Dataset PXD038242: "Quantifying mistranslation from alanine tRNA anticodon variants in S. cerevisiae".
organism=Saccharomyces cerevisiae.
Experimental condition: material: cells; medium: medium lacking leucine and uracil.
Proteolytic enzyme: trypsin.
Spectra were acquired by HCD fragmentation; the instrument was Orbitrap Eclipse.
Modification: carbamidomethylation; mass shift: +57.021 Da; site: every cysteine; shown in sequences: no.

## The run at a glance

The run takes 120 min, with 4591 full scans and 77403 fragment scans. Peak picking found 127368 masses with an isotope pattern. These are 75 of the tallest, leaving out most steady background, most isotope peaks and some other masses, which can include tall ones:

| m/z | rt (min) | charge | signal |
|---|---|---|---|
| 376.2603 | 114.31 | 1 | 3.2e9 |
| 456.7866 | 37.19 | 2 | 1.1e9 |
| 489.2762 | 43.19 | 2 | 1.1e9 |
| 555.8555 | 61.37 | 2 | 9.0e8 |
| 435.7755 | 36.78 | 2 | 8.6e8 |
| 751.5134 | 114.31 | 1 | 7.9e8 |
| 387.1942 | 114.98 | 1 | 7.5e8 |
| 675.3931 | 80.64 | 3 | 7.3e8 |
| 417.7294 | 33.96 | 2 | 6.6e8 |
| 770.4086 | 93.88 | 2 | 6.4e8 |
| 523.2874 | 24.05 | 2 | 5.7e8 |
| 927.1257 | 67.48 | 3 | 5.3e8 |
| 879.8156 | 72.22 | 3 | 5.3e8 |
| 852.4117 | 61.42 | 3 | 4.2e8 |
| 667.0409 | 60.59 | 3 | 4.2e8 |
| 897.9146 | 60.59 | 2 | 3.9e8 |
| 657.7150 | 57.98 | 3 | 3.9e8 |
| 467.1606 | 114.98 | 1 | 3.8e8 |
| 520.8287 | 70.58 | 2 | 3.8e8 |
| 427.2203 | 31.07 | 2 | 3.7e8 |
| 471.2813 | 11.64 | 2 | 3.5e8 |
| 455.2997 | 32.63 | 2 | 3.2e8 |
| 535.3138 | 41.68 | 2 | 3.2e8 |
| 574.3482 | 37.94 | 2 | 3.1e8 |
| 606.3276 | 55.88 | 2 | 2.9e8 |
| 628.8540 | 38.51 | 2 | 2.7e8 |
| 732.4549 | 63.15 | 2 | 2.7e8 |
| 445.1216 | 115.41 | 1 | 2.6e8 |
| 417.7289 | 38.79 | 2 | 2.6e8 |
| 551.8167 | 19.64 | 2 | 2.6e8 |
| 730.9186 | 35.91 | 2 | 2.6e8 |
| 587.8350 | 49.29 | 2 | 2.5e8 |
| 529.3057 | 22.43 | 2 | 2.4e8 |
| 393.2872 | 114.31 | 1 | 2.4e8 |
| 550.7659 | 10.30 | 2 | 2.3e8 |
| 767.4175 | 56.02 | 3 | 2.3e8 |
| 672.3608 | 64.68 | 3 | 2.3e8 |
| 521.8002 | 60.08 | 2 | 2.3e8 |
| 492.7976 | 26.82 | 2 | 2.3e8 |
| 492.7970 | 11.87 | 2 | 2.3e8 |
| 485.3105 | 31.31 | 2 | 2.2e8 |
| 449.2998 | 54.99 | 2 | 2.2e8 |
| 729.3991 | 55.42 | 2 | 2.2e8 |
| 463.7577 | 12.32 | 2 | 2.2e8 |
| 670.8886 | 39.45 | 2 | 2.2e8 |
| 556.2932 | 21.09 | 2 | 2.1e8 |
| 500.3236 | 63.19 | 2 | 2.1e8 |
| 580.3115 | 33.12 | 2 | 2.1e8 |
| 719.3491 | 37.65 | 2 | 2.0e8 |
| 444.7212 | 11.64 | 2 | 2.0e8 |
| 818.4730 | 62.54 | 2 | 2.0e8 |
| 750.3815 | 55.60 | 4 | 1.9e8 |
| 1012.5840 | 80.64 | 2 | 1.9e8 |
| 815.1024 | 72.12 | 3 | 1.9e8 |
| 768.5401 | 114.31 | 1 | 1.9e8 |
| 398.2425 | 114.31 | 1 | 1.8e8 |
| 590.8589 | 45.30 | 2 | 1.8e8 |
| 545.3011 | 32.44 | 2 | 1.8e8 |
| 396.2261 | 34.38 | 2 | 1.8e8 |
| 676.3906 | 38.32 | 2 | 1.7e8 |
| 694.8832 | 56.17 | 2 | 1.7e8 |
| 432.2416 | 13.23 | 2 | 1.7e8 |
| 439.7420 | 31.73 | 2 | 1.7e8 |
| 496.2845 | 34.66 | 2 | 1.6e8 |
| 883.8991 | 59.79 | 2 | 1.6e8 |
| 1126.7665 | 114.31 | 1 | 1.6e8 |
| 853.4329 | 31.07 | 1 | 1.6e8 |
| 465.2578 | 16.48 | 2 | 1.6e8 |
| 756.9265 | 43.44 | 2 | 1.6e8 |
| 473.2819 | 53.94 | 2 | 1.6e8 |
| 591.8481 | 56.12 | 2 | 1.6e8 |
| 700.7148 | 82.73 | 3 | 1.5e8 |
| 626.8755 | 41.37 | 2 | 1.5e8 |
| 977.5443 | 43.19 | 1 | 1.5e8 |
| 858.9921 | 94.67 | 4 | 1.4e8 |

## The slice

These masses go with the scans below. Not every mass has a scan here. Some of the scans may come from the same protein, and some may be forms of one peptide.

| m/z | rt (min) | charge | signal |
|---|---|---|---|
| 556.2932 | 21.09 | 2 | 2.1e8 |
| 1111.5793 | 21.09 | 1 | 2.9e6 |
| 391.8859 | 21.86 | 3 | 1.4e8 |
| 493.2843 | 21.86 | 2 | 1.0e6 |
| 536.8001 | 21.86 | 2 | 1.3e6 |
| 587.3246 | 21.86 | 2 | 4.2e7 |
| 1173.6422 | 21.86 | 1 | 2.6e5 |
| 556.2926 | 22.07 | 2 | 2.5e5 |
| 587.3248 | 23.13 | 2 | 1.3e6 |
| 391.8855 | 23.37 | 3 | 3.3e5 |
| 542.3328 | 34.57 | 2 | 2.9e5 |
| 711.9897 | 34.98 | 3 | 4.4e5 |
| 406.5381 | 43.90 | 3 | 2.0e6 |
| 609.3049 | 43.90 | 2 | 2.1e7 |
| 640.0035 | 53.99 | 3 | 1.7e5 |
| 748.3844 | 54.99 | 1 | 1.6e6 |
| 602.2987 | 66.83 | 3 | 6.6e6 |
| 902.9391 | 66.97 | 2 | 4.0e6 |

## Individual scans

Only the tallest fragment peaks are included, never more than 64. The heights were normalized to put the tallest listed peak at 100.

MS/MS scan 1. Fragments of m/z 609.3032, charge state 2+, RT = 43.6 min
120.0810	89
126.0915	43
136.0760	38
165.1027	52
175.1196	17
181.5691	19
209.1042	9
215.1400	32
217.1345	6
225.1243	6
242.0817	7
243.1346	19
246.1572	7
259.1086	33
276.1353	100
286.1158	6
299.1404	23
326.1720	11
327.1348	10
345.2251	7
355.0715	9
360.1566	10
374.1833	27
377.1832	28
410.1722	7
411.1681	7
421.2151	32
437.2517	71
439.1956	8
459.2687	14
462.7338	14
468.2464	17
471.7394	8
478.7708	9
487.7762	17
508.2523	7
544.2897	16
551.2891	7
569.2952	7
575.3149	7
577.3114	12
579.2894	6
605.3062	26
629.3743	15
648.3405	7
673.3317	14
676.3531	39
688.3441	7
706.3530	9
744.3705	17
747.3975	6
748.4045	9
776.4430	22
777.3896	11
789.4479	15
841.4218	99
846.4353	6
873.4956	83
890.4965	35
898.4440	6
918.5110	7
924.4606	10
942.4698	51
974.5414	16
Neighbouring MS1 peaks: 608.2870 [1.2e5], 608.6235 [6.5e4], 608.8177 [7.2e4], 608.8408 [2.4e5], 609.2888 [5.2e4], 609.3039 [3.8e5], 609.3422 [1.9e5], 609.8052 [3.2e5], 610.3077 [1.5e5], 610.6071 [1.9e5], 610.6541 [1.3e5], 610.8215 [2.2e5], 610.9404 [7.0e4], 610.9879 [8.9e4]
Proposed sequence: FQTPAEK[Acetyl]HAF [0.99]
Protein: Large ribosomal subunit protein uL3 (RPL3, P14126)
Annotated peaks:
374.1833: y3
544.2897: y4
673.3317: y5
744.3705: y6
841.4218: y7
421.2151: y7^2+
942.4698: y8
471.7394: y8^2+
276.1353: b2
377.1832: b3
924.4606: y8-H2O
462.7338: y8-H2O^2+
259.1086: b2-NH3
360.1566: b3-NH3
468.2464: int PAEK[Acetyl]
508.2523: int AEK[Acetyl]H
605.3062: int PAEK[Acetyl]H
120.0810: imm(F)
126.0915: imm(K(ac)-NH3)

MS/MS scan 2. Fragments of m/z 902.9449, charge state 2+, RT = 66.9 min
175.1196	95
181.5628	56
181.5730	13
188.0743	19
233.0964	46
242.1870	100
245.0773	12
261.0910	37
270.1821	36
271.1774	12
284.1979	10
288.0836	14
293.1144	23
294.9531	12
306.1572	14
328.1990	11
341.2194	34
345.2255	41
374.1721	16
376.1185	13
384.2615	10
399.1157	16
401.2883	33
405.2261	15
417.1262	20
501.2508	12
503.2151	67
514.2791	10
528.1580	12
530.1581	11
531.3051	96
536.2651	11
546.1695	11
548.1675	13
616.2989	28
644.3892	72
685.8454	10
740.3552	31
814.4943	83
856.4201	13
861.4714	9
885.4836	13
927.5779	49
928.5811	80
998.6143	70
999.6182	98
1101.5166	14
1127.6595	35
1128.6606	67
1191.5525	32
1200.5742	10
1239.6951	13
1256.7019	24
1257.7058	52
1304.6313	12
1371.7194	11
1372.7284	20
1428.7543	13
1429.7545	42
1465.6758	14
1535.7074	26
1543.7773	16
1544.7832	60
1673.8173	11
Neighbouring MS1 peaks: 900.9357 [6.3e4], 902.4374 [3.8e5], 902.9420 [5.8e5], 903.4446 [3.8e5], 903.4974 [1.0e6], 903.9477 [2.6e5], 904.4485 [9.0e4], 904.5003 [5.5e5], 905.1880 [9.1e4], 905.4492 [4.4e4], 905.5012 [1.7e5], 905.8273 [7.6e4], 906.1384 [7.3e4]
Proposed sequence: K[Acetyl]VACIGAWHPAHVMW [0.75]
Protein: Large ribosomal subunit protein uL3 (RPL3, P14126), if the peptide is right
Annotated peaks:
740.3552: y6
1191.5525: y10
1304.6313: y11
1535.7074: y13
270.1821: b2
341.2194: b3
501.2508: b4
685.8454: b12^2+
242.1870: a2

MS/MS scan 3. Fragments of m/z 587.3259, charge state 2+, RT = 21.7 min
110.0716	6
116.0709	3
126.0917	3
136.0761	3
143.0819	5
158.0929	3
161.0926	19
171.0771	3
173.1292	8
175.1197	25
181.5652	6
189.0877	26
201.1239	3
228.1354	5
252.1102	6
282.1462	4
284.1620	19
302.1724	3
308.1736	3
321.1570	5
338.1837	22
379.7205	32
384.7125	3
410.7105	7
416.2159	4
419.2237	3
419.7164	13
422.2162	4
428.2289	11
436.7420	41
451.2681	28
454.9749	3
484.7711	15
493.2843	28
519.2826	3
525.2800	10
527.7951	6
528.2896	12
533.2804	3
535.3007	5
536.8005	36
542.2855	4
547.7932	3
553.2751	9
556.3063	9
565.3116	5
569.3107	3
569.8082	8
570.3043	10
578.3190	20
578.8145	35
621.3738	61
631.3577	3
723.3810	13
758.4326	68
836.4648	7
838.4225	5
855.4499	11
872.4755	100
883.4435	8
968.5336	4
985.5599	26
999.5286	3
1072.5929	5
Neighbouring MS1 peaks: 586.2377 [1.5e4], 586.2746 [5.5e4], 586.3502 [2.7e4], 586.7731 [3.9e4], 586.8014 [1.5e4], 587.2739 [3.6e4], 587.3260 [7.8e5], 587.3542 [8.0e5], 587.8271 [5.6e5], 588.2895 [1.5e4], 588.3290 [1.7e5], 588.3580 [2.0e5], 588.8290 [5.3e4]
Proposed sequence: TSINHK[Acetyl]IYR [0.99]
Protein: Large ribosomal subunit protein uL3 (RPL3, P14126)
Annotated peaks:
175.1197: y1
338.1837: y2
451.2681: y3
621.3738: y4
758.4326: y5
379.7205: y5^2+
872.4755: y6
436.7420: y6^2+
985.5599: y7
493.2843: y7^2+
1072.5929: y8
536.8005: y8^2+
189.0877: b2
302.1724: b3
416.2159: b4
553.2751: b5
723.3810: b6
836.4648: b7
999.5286: b8
158.0929: y1-NH3
321.1570: y2-NH3
855.4499: y6-NH3
428.2289: y6-NH3^2+
968.5336: y7-NH3
484.7711: y7-NH3^2+
527.7951: y8-H2O^2+
528.2896: y8-NH3^2+
171.0771: b2-H2O
284.1620: b3-H2O
161.0926: a2
525.2800: a5
578.3190: precursor-H2O^2+
578.8145: precursor-NH3^2+
173.1292: int SI-CO
201.1239: int SI
228.1354: int IN
252.1102: int NH
308.1736: int HK[Acetyl]
422.2162: int NHK[Acetyl]
535.3007: int INHK[Acetyl]
110.0716: imm(H)
126.0917: imm(K(ac)-NH3)
136.0761: imm(Y)

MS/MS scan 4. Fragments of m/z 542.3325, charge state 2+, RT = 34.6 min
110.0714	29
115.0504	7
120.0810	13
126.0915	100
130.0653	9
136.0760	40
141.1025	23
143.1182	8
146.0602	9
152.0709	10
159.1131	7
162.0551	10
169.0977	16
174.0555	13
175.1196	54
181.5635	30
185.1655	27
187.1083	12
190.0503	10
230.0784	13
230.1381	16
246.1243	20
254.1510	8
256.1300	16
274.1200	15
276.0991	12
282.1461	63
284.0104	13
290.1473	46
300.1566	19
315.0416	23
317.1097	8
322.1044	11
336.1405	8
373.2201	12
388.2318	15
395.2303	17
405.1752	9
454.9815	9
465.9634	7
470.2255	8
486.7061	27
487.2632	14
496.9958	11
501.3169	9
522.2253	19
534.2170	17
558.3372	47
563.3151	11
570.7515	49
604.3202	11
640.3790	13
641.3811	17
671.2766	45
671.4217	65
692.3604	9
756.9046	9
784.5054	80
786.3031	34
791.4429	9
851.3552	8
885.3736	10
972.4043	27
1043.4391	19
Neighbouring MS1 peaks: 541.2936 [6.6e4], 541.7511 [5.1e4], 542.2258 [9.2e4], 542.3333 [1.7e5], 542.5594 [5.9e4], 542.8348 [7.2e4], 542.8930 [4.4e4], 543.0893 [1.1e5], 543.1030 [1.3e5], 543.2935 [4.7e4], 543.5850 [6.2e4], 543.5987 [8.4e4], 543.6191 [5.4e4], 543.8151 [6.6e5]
Proposed sequence: EK[Acetyl]IIK[Acetyl]NVR [0.90]
Protein: Polyphosphoinositide phosphatase (FIG4, P42837)
Annotated peaks:
175.1196: y1
388.2318: y3
558.3372: y4
671.4217: y5
784.5054: y6
300.1566: b2
282.1461: b2-H2O
395.2303: b3-H2O
126.0915: imm(K(ac)-NH3)
143.1182: imm(K(ac))

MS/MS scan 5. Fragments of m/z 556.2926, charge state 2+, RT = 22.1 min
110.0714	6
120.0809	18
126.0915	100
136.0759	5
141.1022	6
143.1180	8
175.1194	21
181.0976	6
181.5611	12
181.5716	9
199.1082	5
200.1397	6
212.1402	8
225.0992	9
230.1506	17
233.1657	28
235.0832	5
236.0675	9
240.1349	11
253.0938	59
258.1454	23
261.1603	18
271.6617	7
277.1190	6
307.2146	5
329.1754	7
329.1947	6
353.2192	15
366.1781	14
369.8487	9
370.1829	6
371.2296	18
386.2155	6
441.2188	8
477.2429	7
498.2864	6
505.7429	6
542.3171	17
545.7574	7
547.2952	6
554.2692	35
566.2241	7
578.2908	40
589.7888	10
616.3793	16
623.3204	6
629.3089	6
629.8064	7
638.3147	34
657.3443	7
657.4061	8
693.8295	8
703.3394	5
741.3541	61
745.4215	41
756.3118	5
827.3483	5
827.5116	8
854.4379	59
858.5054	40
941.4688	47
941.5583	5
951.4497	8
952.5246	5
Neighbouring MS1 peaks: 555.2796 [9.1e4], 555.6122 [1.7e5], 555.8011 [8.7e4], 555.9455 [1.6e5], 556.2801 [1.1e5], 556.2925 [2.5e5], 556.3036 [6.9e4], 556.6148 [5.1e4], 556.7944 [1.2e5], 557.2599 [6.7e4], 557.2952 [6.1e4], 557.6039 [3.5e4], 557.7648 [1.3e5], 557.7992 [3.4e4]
Proposed sequence: K[Acetyl]SLYTNTSR [0.99]
Protein: Large ribosomal subunit protein uL3 (RPL3, P14126)
Annotated peaks:
175.1194: y1
477.2429: y4
578.2908: y5
741.3541: y6
854.4379: y7
941.4688: y8
258.1454: b2
371.2296: b3
240.1349: b2-H2O
353.2192: b3-H2O
143.1180: a1
230.1506: a2
126.0915: imm(K(ac)-NH3)
136.0759: imm(Y)

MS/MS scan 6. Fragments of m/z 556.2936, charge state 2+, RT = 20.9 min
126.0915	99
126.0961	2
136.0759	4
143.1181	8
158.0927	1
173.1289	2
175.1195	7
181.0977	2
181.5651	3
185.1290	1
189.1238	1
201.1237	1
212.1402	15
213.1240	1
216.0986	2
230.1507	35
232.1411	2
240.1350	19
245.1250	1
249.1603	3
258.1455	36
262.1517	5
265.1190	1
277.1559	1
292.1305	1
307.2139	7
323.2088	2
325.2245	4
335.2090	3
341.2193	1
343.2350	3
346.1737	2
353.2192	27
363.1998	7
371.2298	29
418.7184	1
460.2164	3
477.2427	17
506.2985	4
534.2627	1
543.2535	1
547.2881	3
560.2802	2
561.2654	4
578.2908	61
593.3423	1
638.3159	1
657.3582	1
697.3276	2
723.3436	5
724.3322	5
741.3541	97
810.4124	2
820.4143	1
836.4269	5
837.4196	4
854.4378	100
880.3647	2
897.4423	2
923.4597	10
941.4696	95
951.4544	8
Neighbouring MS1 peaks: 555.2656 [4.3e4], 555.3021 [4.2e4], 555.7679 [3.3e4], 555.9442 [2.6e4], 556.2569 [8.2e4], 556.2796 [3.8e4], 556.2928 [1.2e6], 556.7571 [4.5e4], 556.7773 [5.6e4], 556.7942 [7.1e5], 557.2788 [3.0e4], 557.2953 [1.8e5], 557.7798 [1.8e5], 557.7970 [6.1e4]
The same precursor as scan 5. The peaks in common include that scan's b2, b3, y1, y4, y5, y6, y7 and y8.
Proposed sequence: K[Acetyl]SLYTNTSR [0.99]
Protein: Large ribosomal subunit protein uL3 (RPL3, P14126)
Annotated peaks:
175.1195: y1
262.1517: y2
363.1998: y3
477.2427: y4
578.2908: y5
741.3541: y6
854.4378: y7
941.4696: y8
258.1455: b2
371.2298: b3
158.0927: y1-NH3
245.1250: y2-NH3
346.1737: y3-NH3
460.2164: y4-NH3
560.2802: y5-H2O
561.2654: y5-NH3
723.3436: y6-H2O
724.3322: y6-NH3
836.4269: y7-H2O
837.4196: y7-NH3
418.7184: y7-H2O^2+
923.4597: y8-H2O
240.1350: b2-H2O
353.2192: b3-H2O
143.1181: a1
230.1507: a2
343.2350: a3
547.2881: precursor-H2O^2+
173.1289: int SL-CO
201.1237: int SL
216.0986: int TN
249.1603: int LY-CO
265.1190: int YT
277.1559: int LY
126.0915: imm(K(ac)-NH3)
136.0759: imm(Y)

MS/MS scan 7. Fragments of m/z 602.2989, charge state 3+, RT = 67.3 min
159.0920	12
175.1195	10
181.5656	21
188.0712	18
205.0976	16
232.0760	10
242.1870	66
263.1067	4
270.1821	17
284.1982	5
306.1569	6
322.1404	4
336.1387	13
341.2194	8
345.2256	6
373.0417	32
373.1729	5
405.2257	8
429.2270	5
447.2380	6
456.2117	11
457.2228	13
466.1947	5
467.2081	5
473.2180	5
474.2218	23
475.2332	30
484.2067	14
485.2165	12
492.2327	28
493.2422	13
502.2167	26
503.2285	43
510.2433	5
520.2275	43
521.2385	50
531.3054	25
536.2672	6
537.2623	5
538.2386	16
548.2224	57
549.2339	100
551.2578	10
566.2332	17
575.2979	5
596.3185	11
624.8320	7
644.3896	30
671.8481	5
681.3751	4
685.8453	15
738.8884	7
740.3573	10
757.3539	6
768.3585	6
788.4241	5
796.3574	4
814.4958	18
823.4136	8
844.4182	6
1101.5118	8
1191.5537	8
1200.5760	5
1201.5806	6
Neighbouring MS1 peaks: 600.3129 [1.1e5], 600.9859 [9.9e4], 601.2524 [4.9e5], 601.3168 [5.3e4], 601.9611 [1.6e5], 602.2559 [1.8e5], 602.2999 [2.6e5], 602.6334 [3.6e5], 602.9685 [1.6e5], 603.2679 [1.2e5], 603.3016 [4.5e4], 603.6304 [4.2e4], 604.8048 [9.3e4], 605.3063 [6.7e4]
Proposed sequence: K[Acetyl]VACIGAWHPAHVMW [0.90]
Protein: Large ribosomal subunit protein uL3 (RPL3, P14126)
Annotated peaks:
205.0976: y1
336.1387: y2
740.3573: y6
1191.5537: y10
768.3585: y13^2+
270.1821: b2
341.2194: b3
685.8453: b12^2+
596.3185: b5-H2O
242.1870: a2
159.0920: imm(W)

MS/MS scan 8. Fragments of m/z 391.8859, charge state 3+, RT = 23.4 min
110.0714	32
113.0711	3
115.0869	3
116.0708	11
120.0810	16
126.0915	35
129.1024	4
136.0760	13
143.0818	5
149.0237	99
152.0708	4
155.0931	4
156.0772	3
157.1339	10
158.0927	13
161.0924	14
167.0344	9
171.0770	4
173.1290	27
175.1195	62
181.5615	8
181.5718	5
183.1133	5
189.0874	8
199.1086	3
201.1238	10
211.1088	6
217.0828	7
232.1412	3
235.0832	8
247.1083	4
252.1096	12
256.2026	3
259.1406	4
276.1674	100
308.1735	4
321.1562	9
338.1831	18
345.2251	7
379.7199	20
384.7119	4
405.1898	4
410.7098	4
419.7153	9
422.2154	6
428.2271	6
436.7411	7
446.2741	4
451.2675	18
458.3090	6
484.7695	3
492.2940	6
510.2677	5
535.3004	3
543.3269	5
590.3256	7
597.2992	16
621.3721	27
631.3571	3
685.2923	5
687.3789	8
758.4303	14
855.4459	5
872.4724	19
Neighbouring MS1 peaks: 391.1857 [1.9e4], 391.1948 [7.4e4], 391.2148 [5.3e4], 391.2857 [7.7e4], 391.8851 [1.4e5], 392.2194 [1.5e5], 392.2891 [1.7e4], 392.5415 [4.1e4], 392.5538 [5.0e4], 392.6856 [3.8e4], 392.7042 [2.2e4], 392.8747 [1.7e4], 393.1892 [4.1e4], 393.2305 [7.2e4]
Same neutral mass as scan 3, at another charge, but 2 min later. The peaks in common include that scan's y1, y2, y3, y4, y5, y5^2+, y6 and y6^2+.
Proposed sequence: TSINHK[Acetyl]IYR [0.99]
Protein: Large ribosomal subunit protein uL3 (RPL3, P14126)
Annotated peaks:
175.1195: y1
338.1831: y2
451.2675: y3
621.3721: y4
758.4303: y5
379.7199: y5^2+
872.4724: y6
436.7411: y6^2+
189.0874: b2
158.0927: y1-NH3
321.1562: y2-NH3
855.4459: y6-NH3
428.2271: y6-NH3^2+
484.7695: y7-NH3^2+
171.0770: b2-H2O
161.0924: a2
422.2154: int NHK[Acetyl]
535.3004: int INHK[Acetyl]
110.0714: imm(H)
126.0915: imm(K(ac)-NH3)
136.0760: imm(Y)

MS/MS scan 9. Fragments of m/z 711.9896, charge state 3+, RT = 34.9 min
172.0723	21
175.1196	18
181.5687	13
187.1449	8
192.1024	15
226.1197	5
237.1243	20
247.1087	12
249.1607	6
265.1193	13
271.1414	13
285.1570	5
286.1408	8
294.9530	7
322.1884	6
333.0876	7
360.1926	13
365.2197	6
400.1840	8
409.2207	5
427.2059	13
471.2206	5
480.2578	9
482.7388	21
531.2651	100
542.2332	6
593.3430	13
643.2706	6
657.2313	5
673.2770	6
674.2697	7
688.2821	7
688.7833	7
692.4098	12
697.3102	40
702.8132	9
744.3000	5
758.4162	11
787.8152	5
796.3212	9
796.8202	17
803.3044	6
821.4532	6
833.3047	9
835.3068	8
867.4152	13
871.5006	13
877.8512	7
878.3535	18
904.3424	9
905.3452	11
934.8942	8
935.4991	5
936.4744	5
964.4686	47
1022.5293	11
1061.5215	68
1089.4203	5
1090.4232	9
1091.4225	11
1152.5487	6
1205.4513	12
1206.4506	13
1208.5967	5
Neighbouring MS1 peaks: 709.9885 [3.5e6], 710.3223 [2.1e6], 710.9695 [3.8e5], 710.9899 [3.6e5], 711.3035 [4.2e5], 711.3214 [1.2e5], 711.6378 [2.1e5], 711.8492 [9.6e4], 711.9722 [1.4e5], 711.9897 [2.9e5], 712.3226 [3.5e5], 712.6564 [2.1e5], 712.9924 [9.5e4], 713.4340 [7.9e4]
Proposed sequence: none found

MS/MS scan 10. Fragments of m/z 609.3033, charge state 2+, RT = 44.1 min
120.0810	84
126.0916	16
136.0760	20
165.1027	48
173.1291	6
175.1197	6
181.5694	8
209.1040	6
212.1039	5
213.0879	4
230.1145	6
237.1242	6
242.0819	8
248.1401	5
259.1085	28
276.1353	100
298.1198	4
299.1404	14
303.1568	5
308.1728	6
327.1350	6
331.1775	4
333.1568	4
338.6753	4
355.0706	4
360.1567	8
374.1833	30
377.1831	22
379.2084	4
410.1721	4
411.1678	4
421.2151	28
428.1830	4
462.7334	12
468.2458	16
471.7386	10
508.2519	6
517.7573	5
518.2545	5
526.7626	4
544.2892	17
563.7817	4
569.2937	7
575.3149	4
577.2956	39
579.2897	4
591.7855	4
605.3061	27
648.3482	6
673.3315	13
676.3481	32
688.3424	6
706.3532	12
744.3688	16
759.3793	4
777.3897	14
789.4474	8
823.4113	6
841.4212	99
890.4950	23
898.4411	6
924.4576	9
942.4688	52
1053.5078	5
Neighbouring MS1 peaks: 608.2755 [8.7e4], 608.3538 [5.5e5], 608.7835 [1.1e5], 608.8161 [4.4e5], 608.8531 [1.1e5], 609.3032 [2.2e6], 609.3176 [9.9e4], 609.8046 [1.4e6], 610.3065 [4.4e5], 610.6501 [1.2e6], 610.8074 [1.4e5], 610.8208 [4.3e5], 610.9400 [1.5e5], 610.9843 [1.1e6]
The same precursor as scan 1. The peaks in common include scan 1's y3, y4, y5, y6, y7, y7^2+, y8 and y8^2+.
Proposed sequence: FQTPAEK[Acetyl]HAF [0.99]
Protein: Large ribosomal subunit protein uL3 (RPL3, P14126)
Annotated peaks:
237.1242: y2
374.1833: y3
544.2892: y4
673.3315: y5
744.3688: y6
841.4212: y7
421.2151: y7^2+
942.4688: y8
471.7386: y8^2+
276.1353: b2
377.1831: b3
526.7626: b9^2+
823.4113: y7-H2O
924.4576: y8-H2O
462.7334: y8-H2O^2+
1053.5078: y9-NH3
259.1085: b2-NH3
360.1567: b3-NH3
517.7573: b9-H2O^2+
518.2545: b9-NH3^2+
248.1401: a2
209.1040: int HA
212.1039: int QT-H2O
230.1145: int QT
308.1728: int K[Acetyl]H
379.2084: int K[Acetyl]HA
468.2458: int PAEK[Acetyl]
508.2519: int AEK[Acetyl]H
605.3061: int PAEK[Acetyl]H
120.0810: imm(F)
126.0916: imm(K(ac)-NH3)

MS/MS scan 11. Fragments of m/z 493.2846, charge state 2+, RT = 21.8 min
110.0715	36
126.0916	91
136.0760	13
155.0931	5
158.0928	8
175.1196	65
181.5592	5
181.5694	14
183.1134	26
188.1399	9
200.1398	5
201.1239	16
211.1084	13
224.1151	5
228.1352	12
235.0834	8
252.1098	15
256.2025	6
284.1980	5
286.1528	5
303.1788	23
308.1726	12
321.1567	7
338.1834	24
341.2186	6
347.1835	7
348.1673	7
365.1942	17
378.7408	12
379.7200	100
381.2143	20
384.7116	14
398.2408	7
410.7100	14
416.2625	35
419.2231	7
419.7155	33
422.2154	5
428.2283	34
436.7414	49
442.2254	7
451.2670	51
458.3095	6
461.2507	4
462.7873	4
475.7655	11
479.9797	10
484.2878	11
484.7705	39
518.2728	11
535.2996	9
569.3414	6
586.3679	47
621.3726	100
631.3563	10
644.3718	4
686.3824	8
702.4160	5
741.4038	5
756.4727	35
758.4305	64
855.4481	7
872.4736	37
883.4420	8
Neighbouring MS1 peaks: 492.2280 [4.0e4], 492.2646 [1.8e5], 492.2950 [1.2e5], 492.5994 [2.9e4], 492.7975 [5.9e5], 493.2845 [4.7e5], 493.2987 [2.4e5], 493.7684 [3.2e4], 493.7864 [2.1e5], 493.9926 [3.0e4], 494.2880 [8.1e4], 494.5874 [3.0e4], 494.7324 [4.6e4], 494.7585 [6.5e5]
Against scan 8, the neutral mass is about 188.08 Da lighter. Shared peaks include that scan's y1, y2, y3, y4, y5, y5^2+, y6 and y6^2+.
Proposed sequence: INHK[Acetyl]IYR [0.99]
Protein: Large ribosomal subunit protein uL3 (RPL3, P14126)
Annotated peaks:
175.1196: y1
338.1834: y2
451.2670: y3
621.3726: y4
758.4305: y5
379.7200: y5^2+
872.4736: y6
436.7414: y6^2+
228.1352: b2
365.1942: b3
535.2996: b4
158.0928: y1-NH3
321.1567: y2-NH3
741.4038: y5-NH3
855.4481: y6-NH3
428.2283: y6-NH3^2+
211.1084: b2-NH3
347.1835: b3-H2O
348.1673: b3-NH3
518.2728: b4-NH3
631.3563: b5-NH3
200.1398: a2
484.7705: precursor-NH3^2+
224.1151: int NH-CO
252.1098: int NH
256.2025: int K[Acetyl]I-CO
284.1980: int K[Acetyl]I
308.1726: int HK[Acetyl]
422.2154: int NHK[Acetyl]
110.0715: imm(H)
126.0916: imm(K(ac)-NH3)
136.0760: imm(Y)

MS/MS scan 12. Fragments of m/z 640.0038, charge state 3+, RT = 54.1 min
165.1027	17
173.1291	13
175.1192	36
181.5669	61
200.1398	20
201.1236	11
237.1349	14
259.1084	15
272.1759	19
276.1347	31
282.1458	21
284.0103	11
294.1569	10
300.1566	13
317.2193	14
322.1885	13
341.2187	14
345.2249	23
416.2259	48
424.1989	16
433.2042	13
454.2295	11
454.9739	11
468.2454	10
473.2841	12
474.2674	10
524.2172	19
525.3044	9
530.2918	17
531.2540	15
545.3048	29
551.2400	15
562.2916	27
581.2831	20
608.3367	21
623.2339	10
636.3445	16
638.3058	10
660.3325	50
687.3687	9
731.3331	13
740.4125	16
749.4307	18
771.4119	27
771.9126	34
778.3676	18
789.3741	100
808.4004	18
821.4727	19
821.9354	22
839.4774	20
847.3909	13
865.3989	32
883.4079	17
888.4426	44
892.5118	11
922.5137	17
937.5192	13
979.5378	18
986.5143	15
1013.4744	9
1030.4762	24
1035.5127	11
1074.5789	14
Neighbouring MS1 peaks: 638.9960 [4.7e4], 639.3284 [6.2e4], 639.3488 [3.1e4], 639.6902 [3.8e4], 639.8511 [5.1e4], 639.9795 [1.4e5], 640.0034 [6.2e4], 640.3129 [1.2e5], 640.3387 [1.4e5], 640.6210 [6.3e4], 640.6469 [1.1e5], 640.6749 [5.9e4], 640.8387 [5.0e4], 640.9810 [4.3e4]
Proposed sequence: FQTPAEK[Acetyl]HAFMGTLKK[Acetyl] [0.20] or FQTPAEK[Acetyl]HAFMGTLK[Acetyl]K [0.20]
Localization is not certain.
Protein: Large ribosomal subunit protein uL3 (RPL3, P14126), if the peptide is right
Annotated peaks (first sequence):
317.2193: y2
937.5192: y8
1074.5789: y9
687.3687: y11^2+
771.4119: y13^2+
821.9354: y14^2+
276.1347: b2
259.1084: b2-NH3
771.9126: y13^2+ isotope

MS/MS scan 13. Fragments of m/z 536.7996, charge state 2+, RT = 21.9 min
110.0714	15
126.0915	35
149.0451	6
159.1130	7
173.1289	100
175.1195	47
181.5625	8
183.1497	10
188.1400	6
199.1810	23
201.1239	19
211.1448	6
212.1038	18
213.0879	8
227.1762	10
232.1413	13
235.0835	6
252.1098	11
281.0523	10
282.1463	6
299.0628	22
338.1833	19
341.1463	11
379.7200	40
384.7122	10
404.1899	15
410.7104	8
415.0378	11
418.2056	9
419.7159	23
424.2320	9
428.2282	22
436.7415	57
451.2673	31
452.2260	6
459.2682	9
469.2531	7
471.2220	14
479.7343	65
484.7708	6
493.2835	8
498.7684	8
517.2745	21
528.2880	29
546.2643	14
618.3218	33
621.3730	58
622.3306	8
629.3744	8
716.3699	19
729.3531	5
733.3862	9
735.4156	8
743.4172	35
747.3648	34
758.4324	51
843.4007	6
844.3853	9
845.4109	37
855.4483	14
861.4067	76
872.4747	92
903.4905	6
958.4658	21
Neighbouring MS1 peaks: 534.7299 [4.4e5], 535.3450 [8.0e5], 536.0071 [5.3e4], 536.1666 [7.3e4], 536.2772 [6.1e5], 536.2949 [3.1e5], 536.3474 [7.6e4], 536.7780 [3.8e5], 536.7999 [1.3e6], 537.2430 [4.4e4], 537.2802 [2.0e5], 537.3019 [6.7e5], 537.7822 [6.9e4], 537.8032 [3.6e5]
Against scan 11, this peptide measures about 87.03 Da heavier. The two peak together, so the shorter may have broken off the longer in the ion source. Shared peaks include scan 11's y1, y2, y3, y4, y5, y5^2+, y6 and y6^2+. Shifted by that mass: that scan's b3 to 452.2260 (b4 here), b4 to 622.3306 (b5 here).
Proposed sequence: SINHK[Acetyl]IYR [0.99]
Protein: Large ribosomal subunit protein uL3 (RPL3, P14126)
Annotated peaks:
175.1195: y1
338.1833: y2
451.2673: y3
621.3730: y4
758.4324: y5
379.7200: y5^2+
872.4747: y6
436.7415: y6^2+
493.2835: y7^2+
201.1239: b2
452.2260: b4
622.3306: b5
735.4156: b6
855.4483: y6-NH3
428.2282: y6-NH3^2+
484.7708: y7-NH3^2+
173.1289: a2
424.2320: a4
528.2880: precursor-NH3^2+
252.1098: int NH
110.0714: imm(H)
126.0915: imm(K(ac)-NH3)

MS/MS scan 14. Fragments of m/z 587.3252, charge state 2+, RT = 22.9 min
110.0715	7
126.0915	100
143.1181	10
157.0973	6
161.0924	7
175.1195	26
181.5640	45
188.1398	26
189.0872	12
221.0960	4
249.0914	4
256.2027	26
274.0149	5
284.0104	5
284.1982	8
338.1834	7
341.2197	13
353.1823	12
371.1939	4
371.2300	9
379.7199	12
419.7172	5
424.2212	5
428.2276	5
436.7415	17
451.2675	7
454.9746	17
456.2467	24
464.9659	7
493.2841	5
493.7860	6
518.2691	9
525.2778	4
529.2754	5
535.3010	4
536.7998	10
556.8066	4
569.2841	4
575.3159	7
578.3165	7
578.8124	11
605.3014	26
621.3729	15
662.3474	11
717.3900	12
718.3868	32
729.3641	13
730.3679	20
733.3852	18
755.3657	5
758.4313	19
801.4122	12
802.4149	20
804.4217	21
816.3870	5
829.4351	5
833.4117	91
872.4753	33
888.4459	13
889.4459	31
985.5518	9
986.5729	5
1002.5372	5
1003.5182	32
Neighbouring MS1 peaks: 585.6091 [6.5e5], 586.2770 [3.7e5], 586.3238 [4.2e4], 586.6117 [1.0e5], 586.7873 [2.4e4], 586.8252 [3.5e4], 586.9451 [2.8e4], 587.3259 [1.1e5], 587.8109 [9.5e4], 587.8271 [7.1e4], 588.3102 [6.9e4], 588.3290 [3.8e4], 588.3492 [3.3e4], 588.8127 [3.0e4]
Same neutral mass as scan 8, at another charge and at about the same time. Recurring here: that scan's y1, y2, y3, y4, y5, y5^2+, y6 and y6^2+.
Proposed sequence: TSINHK[Acetyl]IYR [0.99]
Protein: Large ribosomal subunit protein uL3 (RPL3, P14126)
Annotated peaks:
175.1195: y1
338.1834: y2
451.2675: y3
621.3729: y4
758.4313: y5
379.7199: y5^2+
872.4753: y6
436.7415: y6^2+
985.5518: y7
493.2841: y7^2+
536.7998: y8^2+
189.0872: b2
428.2276: y6-NH3^2+
161.0924: a2
578.3165: precursor-H2O^2+
578.8124: precursor-NH3^2+
535.3010: int INHK[Acetyl]
110.0715: imm(H)
126.0915: imm(K(ac)-NH3)
143.1181: imm(K(ac))
493.7860: y7^2+ isotope

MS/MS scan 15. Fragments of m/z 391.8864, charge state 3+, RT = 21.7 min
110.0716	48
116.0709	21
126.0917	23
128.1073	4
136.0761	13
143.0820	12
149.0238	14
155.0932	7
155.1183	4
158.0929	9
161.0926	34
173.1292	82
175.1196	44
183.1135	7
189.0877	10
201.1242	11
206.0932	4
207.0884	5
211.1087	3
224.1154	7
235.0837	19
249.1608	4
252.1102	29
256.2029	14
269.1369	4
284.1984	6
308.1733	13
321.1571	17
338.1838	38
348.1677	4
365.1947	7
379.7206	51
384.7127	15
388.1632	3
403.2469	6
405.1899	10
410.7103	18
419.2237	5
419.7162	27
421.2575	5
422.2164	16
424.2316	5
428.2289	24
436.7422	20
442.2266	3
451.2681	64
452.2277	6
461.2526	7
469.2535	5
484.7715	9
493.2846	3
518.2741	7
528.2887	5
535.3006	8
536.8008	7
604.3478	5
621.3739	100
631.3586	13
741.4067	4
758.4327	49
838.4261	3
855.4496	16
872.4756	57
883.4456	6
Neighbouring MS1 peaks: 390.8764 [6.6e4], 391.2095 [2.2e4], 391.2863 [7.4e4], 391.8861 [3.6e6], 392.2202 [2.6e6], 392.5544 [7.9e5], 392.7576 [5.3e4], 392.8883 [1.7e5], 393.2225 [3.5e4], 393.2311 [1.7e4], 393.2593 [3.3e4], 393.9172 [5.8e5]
Same neutral mass as scan 3, at another charge and at about the same time. Recurring here: that scan's y3, y4, y5, y5^2+, y6, y6^2+, y7^2+ and y8^2+.
Proposed sequence: TSINHK[Acetyl]IYR [0.99]
Protein: Large ribosomal subunit protein uL3 (RPL3, P14126)
Annotated peaks:
175.1196: y1
338.1838: y2
451.2681: y3
621.3739: y4
758.4327: y5
379.7206: y5^2+
872.4756: y6
436.7422: y6^2+
493.2846: y7^2+
536.8008: y8^2+
189.0877: b2
158.0929: y1-NH3
321.1571: y2-NH3
604.3478: y4-NH3
741.4067: y5-NH3
855.4496: y6-NH3
428.2289: y6-NH3^2+
484.7715: y7-NH3^2+
528.2887: y8-NH3^2+
161.0926: a2
173.1292: int SI-CO
183.1135: int SI-H2O
201.1242: int SI
224.1154: int NH-CO
252.1102: int NH
256.2029: int K[Acetyl]I-CO
284.1984: int K[Acetyl]I
308.1733: int HK[Acetyl]
365.1947: int INH
421.2575: int HK[Acetyl]I
422.2164: int NHK[Acetyl]
452.2277: int SINH
535.3006: int INHK[Acetyl]
110.0716: imm(H)
126.0917: imm(K(ac)-NH3)
136.0761: imm(Y)

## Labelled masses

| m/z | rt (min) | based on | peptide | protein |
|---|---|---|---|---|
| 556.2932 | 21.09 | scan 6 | K[Acetyl]SLYTNTSR | RPL3 |
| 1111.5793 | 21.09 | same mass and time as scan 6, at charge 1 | K[Acetyl]SLYTNTSR | RPL3 |
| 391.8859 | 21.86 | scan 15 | TSINHK[Acetyl]IYR | RPL3 |
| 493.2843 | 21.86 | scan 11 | INHK[Acetyl]IYR | RPL3 |
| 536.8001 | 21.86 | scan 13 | SINHK[Acetyl]IYR | RPL3 |
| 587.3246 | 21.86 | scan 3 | TSINHK[Acetyl]IYR | RPL3 |
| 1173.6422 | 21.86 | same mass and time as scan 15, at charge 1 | TSINHK[Acetyl]IYR | RPL3 |
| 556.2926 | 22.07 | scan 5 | K[Acetyl]SLYTNTSR | RPL3 |
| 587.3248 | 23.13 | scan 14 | TSINHK[Acetyl]IYR | RPL3 |
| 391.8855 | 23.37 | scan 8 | TSINHK[Acetyl]IYR | RPL3 |
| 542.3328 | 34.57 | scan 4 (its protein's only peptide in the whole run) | EK[Acetyl]IIK[Acetyl]NVR | FIG4 (rests on one peptide) |
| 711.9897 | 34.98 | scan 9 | no label | - |
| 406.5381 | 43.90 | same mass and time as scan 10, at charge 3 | FQTPAEK[Acetyl]HAF | RPL3 |
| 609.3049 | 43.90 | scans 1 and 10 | FQTPAEK[Acetyl]HAF | RPL3 |
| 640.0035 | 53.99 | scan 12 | FQTPAEK[Acetyl]HAFMGTLKK[Acetyl] (only a guess) | RPL3, if the peptide is right |
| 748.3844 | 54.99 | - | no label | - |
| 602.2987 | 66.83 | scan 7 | K[Acetyl]VACIGAWHPAHVMW | RPL3 |
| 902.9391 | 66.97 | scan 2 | K[Acetyl]VACIGAWHPAHVMW (uncertain) | RPL3, if the peptide is right |

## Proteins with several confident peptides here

- Scans 1, 3, 5, 6, 7, 8, 10, 11, 13, 14 and 15: 6 peptides of Large ribosomal subunit protein uL3 (RPL3, P14126). These scans cover residues 248-262, 276-284, 340-348 and 370-379 of its 387 residues. Scans 2 and 12 may belong here too.